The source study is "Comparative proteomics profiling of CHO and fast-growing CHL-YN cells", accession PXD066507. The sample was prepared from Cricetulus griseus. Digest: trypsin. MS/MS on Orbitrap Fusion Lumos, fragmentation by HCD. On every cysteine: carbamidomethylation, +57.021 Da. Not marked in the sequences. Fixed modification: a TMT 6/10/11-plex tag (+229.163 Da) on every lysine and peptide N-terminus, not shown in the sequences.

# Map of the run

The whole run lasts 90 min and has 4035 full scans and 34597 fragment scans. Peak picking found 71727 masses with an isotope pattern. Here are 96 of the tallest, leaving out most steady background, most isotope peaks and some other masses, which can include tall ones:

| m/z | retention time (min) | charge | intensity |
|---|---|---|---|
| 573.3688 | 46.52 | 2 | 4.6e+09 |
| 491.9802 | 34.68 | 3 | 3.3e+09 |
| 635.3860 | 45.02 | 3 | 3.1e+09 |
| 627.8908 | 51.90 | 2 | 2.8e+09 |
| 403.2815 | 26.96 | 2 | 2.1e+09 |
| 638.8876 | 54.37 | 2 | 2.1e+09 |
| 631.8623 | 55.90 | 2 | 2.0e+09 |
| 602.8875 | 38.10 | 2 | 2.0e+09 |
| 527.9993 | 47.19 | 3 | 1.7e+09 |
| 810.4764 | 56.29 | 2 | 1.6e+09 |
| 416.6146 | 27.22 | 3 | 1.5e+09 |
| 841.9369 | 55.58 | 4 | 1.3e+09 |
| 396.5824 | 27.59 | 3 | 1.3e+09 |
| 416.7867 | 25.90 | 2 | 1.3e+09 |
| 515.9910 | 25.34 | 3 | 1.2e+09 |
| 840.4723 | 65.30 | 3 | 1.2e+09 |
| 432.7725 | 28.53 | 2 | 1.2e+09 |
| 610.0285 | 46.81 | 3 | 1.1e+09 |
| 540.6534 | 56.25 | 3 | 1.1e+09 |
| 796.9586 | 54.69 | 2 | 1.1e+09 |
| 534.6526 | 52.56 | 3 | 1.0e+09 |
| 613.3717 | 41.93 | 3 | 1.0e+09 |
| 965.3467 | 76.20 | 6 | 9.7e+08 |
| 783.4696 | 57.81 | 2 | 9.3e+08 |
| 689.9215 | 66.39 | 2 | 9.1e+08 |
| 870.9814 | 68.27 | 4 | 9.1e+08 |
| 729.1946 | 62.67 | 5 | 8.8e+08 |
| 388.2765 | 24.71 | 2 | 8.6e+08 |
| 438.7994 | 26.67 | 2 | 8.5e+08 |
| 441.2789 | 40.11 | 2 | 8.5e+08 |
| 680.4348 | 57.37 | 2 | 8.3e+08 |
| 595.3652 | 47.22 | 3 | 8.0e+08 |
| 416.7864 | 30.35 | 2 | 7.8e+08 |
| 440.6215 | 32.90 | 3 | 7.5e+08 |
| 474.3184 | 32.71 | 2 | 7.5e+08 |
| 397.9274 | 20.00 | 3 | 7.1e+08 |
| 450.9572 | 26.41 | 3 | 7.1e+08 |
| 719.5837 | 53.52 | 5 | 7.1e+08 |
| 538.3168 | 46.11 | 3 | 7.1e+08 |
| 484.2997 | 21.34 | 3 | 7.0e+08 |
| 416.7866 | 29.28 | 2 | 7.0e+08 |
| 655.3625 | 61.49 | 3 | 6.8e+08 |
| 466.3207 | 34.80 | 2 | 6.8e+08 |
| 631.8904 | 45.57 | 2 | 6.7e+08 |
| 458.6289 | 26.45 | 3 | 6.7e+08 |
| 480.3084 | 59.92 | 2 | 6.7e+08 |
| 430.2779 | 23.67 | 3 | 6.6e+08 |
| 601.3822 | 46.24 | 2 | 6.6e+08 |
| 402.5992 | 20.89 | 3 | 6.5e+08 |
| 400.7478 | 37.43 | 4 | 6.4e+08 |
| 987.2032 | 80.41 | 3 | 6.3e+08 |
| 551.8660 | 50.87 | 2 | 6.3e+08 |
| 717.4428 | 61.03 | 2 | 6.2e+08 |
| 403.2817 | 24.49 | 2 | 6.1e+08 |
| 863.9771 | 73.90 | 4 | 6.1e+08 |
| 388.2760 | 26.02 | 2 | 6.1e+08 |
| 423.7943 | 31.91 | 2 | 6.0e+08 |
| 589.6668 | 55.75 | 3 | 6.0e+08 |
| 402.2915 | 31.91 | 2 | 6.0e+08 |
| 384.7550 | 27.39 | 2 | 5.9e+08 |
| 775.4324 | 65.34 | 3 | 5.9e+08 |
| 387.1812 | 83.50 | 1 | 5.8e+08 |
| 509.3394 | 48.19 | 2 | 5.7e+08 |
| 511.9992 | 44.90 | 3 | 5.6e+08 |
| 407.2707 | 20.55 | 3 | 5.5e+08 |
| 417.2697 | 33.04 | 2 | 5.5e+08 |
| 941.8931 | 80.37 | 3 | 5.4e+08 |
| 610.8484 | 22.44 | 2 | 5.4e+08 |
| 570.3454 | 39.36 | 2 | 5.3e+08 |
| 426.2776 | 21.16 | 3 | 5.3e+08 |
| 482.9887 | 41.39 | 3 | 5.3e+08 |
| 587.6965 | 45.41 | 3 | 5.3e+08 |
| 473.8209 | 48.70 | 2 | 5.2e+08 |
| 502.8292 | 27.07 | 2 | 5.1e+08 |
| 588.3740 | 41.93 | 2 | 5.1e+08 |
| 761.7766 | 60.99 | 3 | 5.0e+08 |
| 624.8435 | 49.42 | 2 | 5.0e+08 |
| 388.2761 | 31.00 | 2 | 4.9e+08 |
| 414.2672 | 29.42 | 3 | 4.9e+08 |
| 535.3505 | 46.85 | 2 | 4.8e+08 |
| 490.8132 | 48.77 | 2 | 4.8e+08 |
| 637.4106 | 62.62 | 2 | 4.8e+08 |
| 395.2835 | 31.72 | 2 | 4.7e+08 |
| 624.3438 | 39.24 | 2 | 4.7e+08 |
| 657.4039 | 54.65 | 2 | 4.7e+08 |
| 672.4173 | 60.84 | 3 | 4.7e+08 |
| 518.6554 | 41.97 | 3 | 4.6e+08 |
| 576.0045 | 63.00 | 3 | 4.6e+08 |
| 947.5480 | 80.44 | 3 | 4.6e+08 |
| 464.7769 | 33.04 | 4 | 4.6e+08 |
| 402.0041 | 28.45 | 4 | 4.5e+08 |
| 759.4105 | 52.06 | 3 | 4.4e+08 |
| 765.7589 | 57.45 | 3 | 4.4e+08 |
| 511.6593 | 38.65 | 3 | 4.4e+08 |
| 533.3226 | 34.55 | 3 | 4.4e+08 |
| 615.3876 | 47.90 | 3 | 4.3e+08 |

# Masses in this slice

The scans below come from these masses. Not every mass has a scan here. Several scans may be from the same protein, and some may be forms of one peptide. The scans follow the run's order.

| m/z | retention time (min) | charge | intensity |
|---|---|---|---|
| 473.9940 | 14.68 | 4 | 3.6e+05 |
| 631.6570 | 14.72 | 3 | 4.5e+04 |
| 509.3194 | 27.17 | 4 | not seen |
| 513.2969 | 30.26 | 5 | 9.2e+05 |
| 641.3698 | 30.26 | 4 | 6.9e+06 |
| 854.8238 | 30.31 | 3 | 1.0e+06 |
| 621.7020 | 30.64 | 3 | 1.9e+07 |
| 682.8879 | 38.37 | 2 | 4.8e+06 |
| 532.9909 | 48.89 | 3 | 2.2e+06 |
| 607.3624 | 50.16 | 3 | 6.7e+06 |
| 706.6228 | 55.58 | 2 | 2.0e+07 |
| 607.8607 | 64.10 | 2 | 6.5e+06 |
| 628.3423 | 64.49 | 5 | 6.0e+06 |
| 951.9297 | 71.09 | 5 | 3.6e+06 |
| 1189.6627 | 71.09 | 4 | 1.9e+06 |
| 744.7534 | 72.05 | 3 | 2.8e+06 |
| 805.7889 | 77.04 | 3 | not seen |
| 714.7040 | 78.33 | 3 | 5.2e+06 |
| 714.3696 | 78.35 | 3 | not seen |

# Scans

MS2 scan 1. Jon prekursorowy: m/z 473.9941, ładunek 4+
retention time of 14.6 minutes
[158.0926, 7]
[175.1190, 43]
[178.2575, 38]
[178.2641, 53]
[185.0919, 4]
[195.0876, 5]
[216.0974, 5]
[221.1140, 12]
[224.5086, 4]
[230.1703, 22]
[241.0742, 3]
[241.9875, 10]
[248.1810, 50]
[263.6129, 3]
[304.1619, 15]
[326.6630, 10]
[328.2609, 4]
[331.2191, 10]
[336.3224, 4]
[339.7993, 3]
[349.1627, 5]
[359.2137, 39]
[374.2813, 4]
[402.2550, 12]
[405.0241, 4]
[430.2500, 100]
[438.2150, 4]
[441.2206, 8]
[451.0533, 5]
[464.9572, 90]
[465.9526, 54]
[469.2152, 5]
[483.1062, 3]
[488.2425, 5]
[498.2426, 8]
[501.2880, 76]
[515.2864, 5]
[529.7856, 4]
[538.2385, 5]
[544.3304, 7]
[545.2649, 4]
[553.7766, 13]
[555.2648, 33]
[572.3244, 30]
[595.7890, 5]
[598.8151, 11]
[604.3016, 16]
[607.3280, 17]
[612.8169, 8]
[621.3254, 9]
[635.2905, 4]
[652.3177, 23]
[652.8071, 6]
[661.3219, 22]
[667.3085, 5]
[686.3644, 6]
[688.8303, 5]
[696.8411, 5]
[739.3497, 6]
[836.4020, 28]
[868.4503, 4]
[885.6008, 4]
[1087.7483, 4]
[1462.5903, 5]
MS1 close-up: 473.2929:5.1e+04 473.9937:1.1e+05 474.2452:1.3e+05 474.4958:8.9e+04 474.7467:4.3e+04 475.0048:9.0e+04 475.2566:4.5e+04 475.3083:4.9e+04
Fragment matches: 175.1190 is y1 +R; 304.1619 is y2 +E; 441.2206 is y3 +H; 221.1140 is y3^2+; 498.2426 is y4 +G; 555.2648 is y5 +G; 652.3177 is y6 +P; 326.6630 is y6^2+; 739.3497 is y7 +S; 836.4020 is y8 +P; 553.7766 is y10^2+ +NR; 604.3016 is y11^2+ +T; 661.3219 is y12^2+ +N; 696.8411 is y13^2+ +A; 359.2137 is b1 +E; 430.2500 is b2 +A; 501.2880 is b3 +A; 572.3244 is b4 +A; 686.3644 is b5 +N; 621.3254 is b10^2+; 158.0926 is y1-NH3; 538.2385 is y5-NH3; 635.2905 is y6-NH3; 488.2425 is y9-NH3^2+; 545.2649 is y10-NH3^2+; 595.7890 is y11-NH3^2+; 652.8071 is y12-NH3^2+; 612.8169 is b10-NH3^2+; 331.2191 is a1; 402.2550 is a2; 544.3304 is a4; 185.0919 is int. PS; 195.0876 is int. GH; 216.0974 is int. NT; 349.1627 is int. PGGH; 230.1703 is intact tag
Best candidate: EAAANTNRPSPGGHER
Conf.: 0.99

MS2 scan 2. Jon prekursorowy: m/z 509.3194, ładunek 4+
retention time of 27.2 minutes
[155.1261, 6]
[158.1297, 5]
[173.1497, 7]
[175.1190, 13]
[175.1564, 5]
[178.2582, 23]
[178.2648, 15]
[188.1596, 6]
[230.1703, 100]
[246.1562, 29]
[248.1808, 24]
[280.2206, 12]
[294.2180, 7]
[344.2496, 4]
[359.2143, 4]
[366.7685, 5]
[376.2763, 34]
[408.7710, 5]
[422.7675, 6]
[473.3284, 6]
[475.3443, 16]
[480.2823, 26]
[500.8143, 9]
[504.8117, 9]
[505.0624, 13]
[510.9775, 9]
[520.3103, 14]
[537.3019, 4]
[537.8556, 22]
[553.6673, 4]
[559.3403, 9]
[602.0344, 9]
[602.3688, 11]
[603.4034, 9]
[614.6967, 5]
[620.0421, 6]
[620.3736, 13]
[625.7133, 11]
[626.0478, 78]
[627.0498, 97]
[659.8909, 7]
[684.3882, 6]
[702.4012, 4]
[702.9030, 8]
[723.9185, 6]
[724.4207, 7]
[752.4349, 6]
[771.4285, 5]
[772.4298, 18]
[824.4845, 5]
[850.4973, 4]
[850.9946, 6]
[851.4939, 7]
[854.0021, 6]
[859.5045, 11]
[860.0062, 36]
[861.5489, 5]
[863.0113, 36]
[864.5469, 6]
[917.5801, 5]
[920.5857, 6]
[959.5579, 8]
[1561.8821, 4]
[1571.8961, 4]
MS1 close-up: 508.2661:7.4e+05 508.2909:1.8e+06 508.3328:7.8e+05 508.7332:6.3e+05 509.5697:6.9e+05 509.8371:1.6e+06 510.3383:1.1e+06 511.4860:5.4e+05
Fragment matches: nothing assigned
Best candidate: no confident match

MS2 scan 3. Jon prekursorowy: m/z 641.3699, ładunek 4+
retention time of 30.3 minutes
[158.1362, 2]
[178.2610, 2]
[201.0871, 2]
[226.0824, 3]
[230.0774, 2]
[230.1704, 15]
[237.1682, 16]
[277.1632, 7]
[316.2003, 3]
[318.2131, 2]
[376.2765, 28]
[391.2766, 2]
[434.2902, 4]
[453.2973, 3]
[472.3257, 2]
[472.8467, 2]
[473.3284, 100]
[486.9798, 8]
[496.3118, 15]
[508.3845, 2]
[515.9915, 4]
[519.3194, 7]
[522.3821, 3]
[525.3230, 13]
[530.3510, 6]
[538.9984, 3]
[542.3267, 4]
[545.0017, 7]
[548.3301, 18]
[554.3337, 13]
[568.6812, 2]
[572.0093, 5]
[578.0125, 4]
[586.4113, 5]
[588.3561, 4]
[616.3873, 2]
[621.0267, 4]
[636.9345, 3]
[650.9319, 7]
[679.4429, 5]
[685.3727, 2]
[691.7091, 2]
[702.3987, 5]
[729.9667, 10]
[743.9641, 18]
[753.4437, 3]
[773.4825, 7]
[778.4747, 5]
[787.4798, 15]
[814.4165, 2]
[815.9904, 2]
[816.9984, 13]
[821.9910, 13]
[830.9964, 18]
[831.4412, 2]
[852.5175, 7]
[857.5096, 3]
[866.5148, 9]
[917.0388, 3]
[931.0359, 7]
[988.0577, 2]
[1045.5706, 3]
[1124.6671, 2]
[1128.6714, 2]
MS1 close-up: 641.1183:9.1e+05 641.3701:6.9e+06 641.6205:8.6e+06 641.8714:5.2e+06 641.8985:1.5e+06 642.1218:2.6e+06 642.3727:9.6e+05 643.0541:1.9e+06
Fragment matches: 376.2765 is y1 +K; 473.3284 is y2 +P; 237.1682 is y2^2+; 588.3561 is y3 +D; 702.3987 is y4 +N; 831.4412 is y5 +E; 472.8467 is b2^2+ +KK; 522.3821 is b3^2+ +V; 586.4113 is b4^2+ +Q; 391.2766 is b4^3+; 650.9319 is b5^2+ +E; 434.2902 is b5^3+; 679.4429 is b6^2+ +G; 453.2973 is b6^3+; 743.9641 is b7^2+ +E; 496.3118 is b7^3+; 787.4798 is b8^2+ +S; 525.3230 is b8^3+; 830.9964 is b9^2+ +S; 554.3337 is b9^3+; 866.5148 is b10^2+ +A; 578.0125 is b10^3+; 931.0359 is b11^2+ +E; 621.0267 is b11^3+; 988.0577 is b12^2+ +N; 1045.5706 is b13^2+ +D; 685.3727 is y4-NH3; 814.4165 is y5-NH3; 778.4747 is b8-H2O^2+; 821.9910 is b9-H2O^2+; 857.5096 is b10-H2O^2+; 201.0871 is int. AE; 230.0774 is int. ND; 230.1704 is intact tag
Best candidate: KKVQEGESSAENDPK
Conf.: 0.99

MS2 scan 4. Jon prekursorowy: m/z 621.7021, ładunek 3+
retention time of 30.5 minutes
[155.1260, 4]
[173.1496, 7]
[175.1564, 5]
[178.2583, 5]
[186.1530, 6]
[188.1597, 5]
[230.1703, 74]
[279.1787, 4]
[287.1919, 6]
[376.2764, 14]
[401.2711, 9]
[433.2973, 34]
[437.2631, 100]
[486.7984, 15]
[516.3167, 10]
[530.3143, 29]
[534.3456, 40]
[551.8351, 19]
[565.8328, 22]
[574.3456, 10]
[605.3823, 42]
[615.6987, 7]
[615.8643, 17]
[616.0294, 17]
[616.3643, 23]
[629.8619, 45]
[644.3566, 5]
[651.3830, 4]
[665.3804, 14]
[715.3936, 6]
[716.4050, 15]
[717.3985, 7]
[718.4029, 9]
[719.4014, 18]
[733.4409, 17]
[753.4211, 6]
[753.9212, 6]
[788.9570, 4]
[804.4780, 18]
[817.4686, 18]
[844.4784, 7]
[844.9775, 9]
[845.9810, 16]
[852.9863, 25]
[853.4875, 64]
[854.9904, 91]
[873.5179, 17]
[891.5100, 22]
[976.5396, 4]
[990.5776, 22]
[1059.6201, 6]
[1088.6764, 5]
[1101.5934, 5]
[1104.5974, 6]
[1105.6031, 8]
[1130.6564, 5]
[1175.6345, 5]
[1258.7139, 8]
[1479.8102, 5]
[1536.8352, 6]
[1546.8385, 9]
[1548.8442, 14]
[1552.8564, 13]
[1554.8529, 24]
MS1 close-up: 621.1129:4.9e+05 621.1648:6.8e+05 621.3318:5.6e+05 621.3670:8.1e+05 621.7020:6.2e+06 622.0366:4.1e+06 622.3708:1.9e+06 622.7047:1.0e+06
Fragment matches: 376.2764 is y1 +K; 433.2973 is y2 +G; 534.3456 is y3 +T; 605.3823 is y4 +A; 733.4409 is y5 +Q; 804.4780 is y6 +A; 891.5100 is y7 +S; 990.5776 is y8 +V; 1105.6031 is y9 +D; 788.9570 is y12^2+ +GGK; 287.1919 is b1 +G; 873.5179 is b5; 437.2631 is b5^2+; 486.7984 is b6^2+ +V; 1059.6201 is b7 +S; 530.3143 is b7^2+; 1130.6564 is b8 +A; 565.8328 is b8^2+; 1258.7139 is b9 +Q; 629.8619 is b9^2+; 665.3804 is b10^2+ +A; 615.6987 is p-H2O^3+; 616.0294 is p-NH3^3+; 230.1703 is intact tag; 616.3643 is p-NH3^3+ M+1
Best candidate: GGGKDVSAQATGK
Conf.: 0.99

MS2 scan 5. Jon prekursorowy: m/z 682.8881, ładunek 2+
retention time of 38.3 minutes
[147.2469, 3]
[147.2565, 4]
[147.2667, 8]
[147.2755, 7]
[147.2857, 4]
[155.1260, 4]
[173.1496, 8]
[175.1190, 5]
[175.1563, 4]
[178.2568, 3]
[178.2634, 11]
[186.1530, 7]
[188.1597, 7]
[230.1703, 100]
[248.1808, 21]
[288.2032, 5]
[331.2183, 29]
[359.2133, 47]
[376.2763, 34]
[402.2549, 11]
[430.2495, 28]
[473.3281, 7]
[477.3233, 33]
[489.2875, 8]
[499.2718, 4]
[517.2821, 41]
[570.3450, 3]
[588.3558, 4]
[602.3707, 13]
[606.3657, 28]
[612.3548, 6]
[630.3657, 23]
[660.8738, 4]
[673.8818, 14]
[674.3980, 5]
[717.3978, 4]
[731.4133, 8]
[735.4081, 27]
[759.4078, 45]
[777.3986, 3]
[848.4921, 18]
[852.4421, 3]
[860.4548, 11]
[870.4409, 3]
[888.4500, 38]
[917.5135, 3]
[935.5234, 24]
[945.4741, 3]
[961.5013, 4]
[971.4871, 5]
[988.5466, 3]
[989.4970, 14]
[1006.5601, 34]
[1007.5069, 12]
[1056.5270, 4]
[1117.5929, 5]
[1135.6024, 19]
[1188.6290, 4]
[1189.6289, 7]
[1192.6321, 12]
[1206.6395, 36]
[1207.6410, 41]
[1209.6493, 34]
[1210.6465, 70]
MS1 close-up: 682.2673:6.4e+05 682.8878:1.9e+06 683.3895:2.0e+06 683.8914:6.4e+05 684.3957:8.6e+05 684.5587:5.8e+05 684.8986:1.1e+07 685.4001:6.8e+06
Fragment matches: 376.2763 is y1 +K; 477.3233 is y2 +T; 606.3657 is y3 +E; 735.4081 is y4 +E; 848.4921 is y5 +L; 935.5234 is y6 +S; 1006.5601 is y7 +A; 359.2133 is b1 +E; 430.2495 is b2 +A; 517.2821 is b3 +S; 630.3657 is b4 +L; 759.4078 is b5 +E; 888.4500 is b6 +E; 989.4970 is b7 +T; 588.3558 is y3-H2O; 717.3978 is y4-H2O; 917.5135 is y6-H2O; 988.5466 is y7-H2O; 499.2718 is b3-H2O; 612.3548 is b4-H2O; 870.4409 is b6-H2O; 971.4871 is b7-H2O; 331.2183 is a1; 402.2549 is a2; 489.2875 is a3; 602.3707 is a4; 731.4133 is a5; 860.4548 is a6; 961.5013 is a7; 673.8818 is p-H2O^2+; 230.1703 is intact tag
Best candidate: EASLEETK
Conf.: 0.99

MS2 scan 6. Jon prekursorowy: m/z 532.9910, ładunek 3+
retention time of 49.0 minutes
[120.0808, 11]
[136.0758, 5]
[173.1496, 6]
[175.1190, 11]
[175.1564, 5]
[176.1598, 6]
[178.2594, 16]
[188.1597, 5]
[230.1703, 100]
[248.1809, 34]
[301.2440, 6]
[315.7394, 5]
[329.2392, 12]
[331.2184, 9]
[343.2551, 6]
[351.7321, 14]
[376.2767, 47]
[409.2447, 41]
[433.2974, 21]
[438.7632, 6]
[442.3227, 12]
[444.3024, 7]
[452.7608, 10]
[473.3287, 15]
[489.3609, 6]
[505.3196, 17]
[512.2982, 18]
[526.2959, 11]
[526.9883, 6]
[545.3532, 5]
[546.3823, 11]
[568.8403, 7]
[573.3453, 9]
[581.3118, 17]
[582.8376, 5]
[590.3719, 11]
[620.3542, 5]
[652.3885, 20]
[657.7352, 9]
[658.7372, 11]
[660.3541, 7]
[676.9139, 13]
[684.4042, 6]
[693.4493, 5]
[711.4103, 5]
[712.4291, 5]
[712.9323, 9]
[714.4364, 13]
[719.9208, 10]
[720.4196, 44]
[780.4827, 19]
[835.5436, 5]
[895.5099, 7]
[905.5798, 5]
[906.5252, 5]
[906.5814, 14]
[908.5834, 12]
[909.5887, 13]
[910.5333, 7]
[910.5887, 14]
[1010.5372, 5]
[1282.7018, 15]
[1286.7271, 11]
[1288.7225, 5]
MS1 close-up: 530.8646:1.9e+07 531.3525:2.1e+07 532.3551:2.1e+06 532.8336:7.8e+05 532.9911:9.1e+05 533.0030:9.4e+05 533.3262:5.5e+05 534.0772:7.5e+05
Fragment matches: 376.2767 is y1 +K; 433.2974 is y2 +G; 546.3823 is y3 +L; 693.4493 is y4 +F; 780.4827 is y5 +S; 895.5099 is y6 +D; 1010.5372 is y7 +D; 351.7321 is b2^2+ +KD; 409.2447 is b3^2+ +D; 452.7608 is b4^2+ +S; 526.2959 is b5^2+ +F; 582.8376 is b6^2+ +L; 526.9883 is p-H2O^3+; 120.0808 is immonium F; 230.1703 is intact tag
Best candidate: KDDSFLGK
Conf.: 0.99

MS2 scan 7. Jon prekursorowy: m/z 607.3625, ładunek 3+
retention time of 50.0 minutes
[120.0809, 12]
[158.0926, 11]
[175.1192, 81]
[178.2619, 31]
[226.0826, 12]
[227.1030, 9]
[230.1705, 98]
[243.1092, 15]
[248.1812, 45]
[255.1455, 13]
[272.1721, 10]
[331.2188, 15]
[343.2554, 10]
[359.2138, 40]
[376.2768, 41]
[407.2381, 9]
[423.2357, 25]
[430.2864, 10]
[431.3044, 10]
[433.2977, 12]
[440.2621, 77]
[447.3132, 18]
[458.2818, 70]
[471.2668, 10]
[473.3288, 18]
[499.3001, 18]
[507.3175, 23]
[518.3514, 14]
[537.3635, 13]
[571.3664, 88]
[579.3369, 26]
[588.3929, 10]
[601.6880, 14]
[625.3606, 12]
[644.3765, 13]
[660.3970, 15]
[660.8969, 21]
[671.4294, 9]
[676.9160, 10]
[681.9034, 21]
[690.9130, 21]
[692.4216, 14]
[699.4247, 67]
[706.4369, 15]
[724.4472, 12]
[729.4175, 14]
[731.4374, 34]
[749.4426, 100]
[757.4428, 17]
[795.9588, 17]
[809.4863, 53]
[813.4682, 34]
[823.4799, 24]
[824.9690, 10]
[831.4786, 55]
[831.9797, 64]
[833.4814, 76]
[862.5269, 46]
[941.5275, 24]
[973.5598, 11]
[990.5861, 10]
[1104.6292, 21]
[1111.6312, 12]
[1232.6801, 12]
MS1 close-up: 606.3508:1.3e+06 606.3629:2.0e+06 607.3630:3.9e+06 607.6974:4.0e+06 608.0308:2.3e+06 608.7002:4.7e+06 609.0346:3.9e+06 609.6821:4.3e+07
Fragment matches: 175.1192 is y1 +R; 440.2621 is y4 +PPA; 625.3606 is y11^2+; 681.9034 is y12^2+ +L; 731.4374 is y13^2+ +V; 359.2138 is b1 +E; 458.2818 is b2 +V; 571.3664 is b3 +L; 699.4247 is b4 +Q; 813.4682 is b5 +N; 941.5275 is b6 +Q; 1111.6312 is b8 +LG; 690.9130 is b10^2+ +IR; 823.4799 is b13^2+ +PPA; 158.0926 is y1-NH3; 423.2357 is y4-NH3; 579.3369 is y5-NH3; 692.4216 is y6-NH3; 749.4426 is y7-NH3; 862.5269 is y8-NH3; 990.5861 is y9-NH3; 1104.6292 is y10-NH3; 1232.6801 is y11-NH3; 331.2188 is a1; 430.2864 is a2; 671.4294 is a4; 601.6880 is p-NH3^3+; 243.1092 is int. QN; 230.1705 is intact tag
Best candidate: EVLQNQLGIRPPAR
Conf.: 0.98

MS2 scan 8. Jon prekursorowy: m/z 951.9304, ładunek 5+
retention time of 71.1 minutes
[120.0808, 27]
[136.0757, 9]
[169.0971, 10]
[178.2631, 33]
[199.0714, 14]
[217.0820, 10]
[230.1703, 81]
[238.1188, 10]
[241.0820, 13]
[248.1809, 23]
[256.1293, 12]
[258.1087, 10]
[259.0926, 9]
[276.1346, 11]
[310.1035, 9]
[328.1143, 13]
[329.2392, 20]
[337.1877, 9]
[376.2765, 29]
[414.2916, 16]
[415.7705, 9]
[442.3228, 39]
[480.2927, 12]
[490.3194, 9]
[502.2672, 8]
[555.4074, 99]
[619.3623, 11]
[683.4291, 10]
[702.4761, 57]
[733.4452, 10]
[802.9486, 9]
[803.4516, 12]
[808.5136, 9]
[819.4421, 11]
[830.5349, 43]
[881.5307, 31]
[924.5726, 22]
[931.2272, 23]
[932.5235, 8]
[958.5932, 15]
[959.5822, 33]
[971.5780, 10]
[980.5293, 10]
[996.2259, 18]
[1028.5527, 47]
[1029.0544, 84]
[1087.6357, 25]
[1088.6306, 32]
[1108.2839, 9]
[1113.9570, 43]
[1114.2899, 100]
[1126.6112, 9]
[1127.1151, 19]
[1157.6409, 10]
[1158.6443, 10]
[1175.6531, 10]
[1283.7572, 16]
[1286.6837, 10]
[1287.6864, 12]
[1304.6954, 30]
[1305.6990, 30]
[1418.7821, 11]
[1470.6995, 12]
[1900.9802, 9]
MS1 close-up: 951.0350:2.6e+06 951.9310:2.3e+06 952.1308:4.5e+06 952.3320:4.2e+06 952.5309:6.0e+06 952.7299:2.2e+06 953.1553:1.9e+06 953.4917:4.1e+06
Fragment matches: 376.2765 is y1 +K; 490.3194 is y2 +N; 619.3623 is y3 +E; 819.4421 is y5 +AE; 932.5235 is y6 +L; 802.9486 is y10^2+; 1028.5527 is y15^2+; 1126.6112 is y17^2+ +PV; 329.2392 is b1 +V; 442.3228 is b2 +L; 555.4074 is b3 +I; 702.4761 is b4 +F; 830.5349 is b5 +Q; 959.5822 is b6 +E; 1088.6306 is b7 +E; 1175.6531 is b8 +S; 1304.6954 is b9 +E; 1157.6409 is b8-H2O; 1286.6837 is b9-H2O; 169.0971 is int. PA; 199.0714 is int. ES-H2O; 217.0820 is int. ES; 238.1188 is int. PAS-H2O; 241.0820 is int. EE-H2O; 256.1293 is int. PAS; 258.1087 is int. QE; 259.0926 is int. EE; 276.1346 is int. FQ; 502.2672 is int. PASVF; 683.4291 is int. VKEP; 733.4452 is int. FVKE; 120.0808 is immonium F; 230.1703 is intact tag; 803.4516 is y10^2+ M+1; 1029.0544 is y15^2+ M+1; 1127.1151 is y17^2+ M+1; 1158.6443 is b8-H2O M+1; 1287.6864 is b9-H2O M+1; 1305.6990 is b9 M+1
Best candidate: VLIFQEESEIPASVFVKEPVPGPAEGKEELAEENK
Conf.: 0.99

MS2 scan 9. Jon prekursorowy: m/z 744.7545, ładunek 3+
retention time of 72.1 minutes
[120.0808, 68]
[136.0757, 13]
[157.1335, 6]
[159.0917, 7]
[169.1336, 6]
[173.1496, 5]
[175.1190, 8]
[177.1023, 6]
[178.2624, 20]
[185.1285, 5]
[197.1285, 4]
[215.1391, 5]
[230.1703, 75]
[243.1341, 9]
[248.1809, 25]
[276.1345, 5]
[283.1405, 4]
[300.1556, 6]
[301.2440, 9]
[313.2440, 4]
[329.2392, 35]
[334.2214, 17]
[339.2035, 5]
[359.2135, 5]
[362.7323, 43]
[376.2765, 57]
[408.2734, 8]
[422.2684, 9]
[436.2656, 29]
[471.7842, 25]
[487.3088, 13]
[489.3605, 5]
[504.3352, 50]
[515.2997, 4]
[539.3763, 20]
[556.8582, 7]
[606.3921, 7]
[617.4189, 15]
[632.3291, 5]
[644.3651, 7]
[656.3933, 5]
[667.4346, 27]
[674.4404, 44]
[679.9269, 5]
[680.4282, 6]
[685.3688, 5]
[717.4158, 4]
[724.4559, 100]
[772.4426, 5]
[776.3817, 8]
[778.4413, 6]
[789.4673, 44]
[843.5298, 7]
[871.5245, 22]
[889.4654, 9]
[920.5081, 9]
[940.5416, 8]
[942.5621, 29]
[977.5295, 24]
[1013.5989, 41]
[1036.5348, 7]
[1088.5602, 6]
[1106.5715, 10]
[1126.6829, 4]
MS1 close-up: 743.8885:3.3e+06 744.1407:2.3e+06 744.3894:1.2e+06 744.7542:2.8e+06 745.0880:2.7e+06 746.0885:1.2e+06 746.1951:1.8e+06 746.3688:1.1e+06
Fragment matches: 376.2765 is y1 +K; 504.3352 is y2 +Q; 617.4189 is y3 +I; 674.4404 is y4 +G; 789.4673 is y5 +N(+0.98); 920.5081 is y6 +M; 977.5295 is y7 +G; 1106.5715 is y8 +E; 329.2392 is b1 +V; 539.3763 is b3 +PL; 667.4346 is b4 +Q; 724.4559 is b5 +G; 871.5245 is b6 +F; 942.5621 is b7 +A; 1013.5989 is b8 +A; 1126.6829 is b9 +L; 487.3088 is y2-NH3; 772.4426 is y5-NH3; 1088.5602 is y8-H2O; 301.2440 is a1; 843.5298 is a6; 157.1335 is int. AL-CO; 185.1285 is int. AL; 215.1391 is int. LE-CO; 243.1341 is int. LE; 276.1345 is int. GFA; 300.1556 is int. LEG; 339.2035 is int. PLQ; 120.0808 is immonium F; 230.1703 is intact tag
Best candidate: VPLQGFAALEGMN(+0.98)GIQK
Conf.: 0.99

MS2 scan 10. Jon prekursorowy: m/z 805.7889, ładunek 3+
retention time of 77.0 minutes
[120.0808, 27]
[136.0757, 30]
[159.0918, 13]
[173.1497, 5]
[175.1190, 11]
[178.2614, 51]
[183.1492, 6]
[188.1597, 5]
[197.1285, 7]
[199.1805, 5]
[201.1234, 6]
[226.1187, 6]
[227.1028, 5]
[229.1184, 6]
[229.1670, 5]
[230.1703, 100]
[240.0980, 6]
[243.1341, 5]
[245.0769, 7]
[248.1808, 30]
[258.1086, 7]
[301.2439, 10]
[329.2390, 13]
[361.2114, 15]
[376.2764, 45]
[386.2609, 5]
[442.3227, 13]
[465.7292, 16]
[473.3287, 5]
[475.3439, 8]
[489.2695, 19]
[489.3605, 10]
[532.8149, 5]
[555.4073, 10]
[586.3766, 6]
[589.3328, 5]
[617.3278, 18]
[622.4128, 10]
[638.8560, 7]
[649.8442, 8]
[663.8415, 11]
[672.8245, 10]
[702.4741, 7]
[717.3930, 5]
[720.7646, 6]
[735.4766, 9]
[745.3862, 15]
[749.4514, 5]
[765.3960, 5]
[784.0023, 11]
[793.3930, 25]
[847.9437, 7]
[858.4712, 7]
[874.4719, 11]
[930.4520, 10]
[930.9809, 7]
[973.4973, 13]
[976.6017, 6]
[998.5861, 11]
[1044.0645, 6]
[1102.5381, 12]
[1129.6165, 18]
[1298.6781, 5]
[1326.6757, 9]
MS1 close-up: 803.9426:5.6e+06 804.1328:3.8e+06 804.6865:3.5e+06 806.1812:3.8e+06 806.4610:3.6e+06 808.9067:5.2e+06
Compared with scan 8, this peptide measures about 2340.27 Da lighter. Recurring here: that scan's b1, b2, b3, b4 and y1.
Fragment matches: 376.2764 is y1 +K; 475.3439 is y2 +V; 622.4128 is y3 +F; 976.6017 is y7; 930.9809 is y14^2+; 1044.0645 is y16^2+ +LI; 329.2390 is b1 +V; 442.3227 is b2 +L; 555.4073 is b3 +I; 702.4741 is b4 +F; 1326.6757 is b9; 301.2439 is a1; 1298.6781 is a9; 120.0808 is immonium F; 230.1703 is intact tag
Best candidate: VLIFQEESEIPASVFVK, carrying a sodium ion in place of a proton (+21.982 Da) at an undetermined site
Conf.: 0.90

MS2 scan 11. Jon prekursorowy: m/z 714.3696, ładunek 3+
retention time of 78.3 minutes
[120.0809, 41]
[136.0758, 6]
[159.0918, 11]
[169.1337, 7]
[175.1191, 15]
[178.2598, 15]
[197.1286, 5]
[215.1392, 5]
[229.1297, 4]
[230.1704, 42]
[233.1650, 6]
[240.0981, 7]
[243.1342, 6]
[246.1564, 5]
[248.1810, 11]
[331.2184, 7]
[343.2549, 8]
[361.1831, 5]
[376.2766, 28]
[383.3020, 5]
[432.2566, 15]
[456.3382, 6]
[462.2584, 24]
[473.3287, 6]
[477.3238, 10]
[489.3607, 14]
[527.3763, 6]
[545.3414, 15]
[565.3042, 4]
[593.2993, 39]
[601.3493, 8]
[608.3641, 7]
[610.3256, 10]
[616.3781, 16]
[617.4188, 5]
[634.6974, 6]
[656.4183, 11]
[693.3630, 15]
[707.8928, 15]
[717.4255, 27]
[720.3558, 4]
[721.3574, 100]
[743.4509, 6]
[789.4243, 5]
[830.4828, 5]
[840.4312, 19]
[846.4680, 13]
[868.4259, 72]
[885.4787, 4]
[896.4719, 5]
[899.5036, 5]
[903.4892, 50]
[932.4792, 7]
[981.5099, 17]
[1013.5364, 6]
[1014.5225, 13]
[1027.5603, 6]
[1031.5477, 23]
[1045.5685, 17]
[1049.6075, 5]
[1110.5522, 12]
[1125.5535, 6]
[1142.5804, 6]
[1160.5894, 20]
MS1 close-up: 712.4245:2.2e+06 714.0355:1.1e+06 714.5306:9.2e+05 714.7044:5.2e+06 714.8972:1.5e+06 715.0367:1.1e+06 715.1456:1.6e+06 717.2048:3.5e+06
Fragment matches: 175.1191 is y1 +R; 246.1564 is y2 +A; 432.2566 is y4 +SV; 545.3414 is y5 +L; 616.3781 is y6 +A; 717.4255 is y7 +T; 846.4680 is y8 +E; 903.4892 is y9 +G; 1031.5477 is y10 +Q; 1160.5894 is y11 +E; 840.4312 is y15^2+; 331.2184 is b1 +T; 462.2584 is b2 +M; 593.2993 is b3 +M; 721.3574 is b4 +Q; 868.4259 is b5 +F; 981.5099 is b6 +L; 1110.5522 is b7 +E; 229.1297 is y2-NH3; 885.4787 is y9-H2O; 1013.5364 is y10-H2O; 1014.5225 is y10-NH3; 1142.5804 is y11-H2O; 565.3042 is a3; 693.3630 is a4; 215.1392 is int. LE-CO; 243.1342 is int. LE; 120.0809 is immonium F; 230.1704 is intact tag
Best candidate: TMMQFLEQGETALSVAR
Conf.: 0.99

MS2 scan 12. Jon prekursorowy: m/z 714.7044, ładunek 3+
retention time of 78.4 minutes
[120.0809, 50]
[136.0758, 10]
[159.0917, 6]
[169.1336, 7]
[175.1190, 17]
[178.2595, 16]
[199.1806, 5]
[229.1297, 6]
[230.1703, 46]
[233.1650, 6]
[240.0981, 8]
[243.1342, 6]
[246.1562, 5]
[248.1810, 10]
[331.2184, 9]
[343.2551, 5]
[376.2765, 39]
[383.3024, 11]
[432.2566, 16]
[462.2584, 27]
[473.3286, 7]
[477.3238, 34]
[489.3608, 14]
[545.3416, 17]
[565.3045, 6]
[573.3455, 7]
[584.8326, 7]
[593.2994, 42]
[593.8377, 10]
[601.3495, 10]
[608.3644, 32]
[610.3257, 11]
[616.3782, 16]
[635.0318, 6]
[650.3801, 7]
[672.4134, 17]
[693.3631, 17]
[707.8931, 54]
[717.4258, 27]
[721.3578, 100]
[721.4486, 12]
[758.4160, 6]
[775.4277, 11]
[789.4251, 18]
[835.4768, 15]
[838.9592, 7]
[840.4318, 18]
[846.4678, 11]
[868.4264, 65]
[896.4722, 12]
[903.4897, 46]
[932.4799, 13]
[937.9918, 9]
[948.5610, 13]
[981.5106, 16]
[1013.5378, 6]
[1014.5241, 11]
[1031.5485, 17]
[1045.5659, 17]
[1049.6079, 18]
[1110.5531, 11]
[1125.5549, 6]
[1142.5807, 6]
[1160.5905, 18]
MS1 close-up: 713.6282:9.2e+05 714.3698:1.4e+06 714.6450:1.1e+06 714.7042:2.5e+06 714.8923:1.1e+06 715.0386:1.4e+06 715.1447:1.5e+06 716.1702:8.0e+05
Fragment matches: 175.1190 is y1 +R; 246.1562 is y2 +A; 432.2566 is y4 +SV; 545.3416 is y5 +L; 616.3782 is y6 +A; 717.4258 is y7 +T; 846.4678 is y8 +E; 903.4897 is y9 +G; 1031.5485 is y10 +Q; 1160.5905 is y11 +E; 840.4318 is y15^2+; 331.2184 is b1 +T; 462.2584 is b2 +M; 593.2994 is b3 +M; 721.3578 is b4 +Q; 868.4264 is b5 +F; 981.5106 is b6 +L; 1110.5531 is b7 +E; 229.1297 is y2-NH3; 1013.5378 is y10-H2O; 1014.5241 is y10-NH3; 1142.5807 is y11-H2O; 565.3045 is a3; 693.3631 is a4; 243.1342 is int. LE; 120.0809 is immonium F; 230.1703 is intact tag
Best candidate: TMMQFLEQGETALSVAR as its M+1 isotope
Conf.: 0.99

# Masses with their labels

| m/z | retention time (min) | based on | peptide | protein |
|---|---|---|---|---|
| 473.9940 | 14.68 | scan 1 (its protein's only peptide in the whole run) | EAAANTNRPSPGGHER | Nuclear protein 1 (A0A061IBP0) (rests on one peptide) |
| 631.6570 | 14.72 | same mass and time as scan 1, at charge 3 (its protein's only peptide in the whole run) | EAAANTNRPSPGGHER | Nuclear protein 1 (A0A061IBP0) (rests on one peptide) |
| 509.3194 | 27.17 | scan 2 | no label | - |
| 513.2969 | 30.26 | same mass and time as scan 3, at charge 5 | KKVQEGESSAENDPK | Cavin2 |
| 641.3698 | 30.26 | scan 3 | KKVQEGESSAENDPK | Cavin2 |
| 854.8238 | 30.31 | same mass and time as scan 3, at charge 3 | KKVQEGESSAENDPK | Cavin2 |
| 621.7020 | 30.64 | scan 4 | GGGKDVSAQATGK | Aars1 |
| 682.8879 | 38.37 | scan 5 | EASLEETK | Huwe1 |
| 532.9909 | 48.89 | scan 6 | KDDSFLGK | Parva |
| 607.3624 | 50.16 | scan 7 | EVLQNQLGIRPPAR | Huwe1 |
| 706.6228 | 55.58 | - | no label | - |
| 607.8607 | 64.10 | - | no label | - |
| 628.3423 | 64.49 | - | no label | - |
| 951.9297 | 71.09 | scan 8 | VLIFQEESEIPASVFVKEPVPGPAEGKEELAEENK | Cavin2 |
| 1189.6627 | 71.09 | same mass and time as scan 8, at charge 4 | VLIFQEESEIPASVFVKEPVPGPAEGKEELAEENK | Cavin2 |
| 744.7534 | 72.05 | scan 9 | VPLQGFAALEGMN(+0.98)GIQK | Huwe1 |
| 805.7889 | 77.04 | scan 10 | VLIFQEESEIPASVFVK with a sodium ion in place of a proton (+21.982 Da); the site is not settled | Cavin2 |
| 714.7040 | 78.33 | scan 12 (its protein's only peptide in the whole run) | TMMQFLEQGETALSVAR as its M+1 isotope | Fahd2a (rests on one peptide) |
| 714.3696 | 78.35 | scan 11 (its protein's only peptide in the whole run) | TMMQFLEQGETALSVAR | Fahd2a (rests on one peptide) |

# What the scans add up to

- Scans 3, 8 and 10: 3 peptides of Caveolae associated 2 (Cavin2, G3IA88). These scans cover residues 157-191 and 300-314 of its 415 residues.
- Scans 5, 7 and 9: 3 peptides of E3 ubiquitin-protein ligase HUWE1 (Huwe1, A0A9J7GK51). These scans cover residues 1802-1809, 3052-3065 and 4379-4395 of its 4447 residues.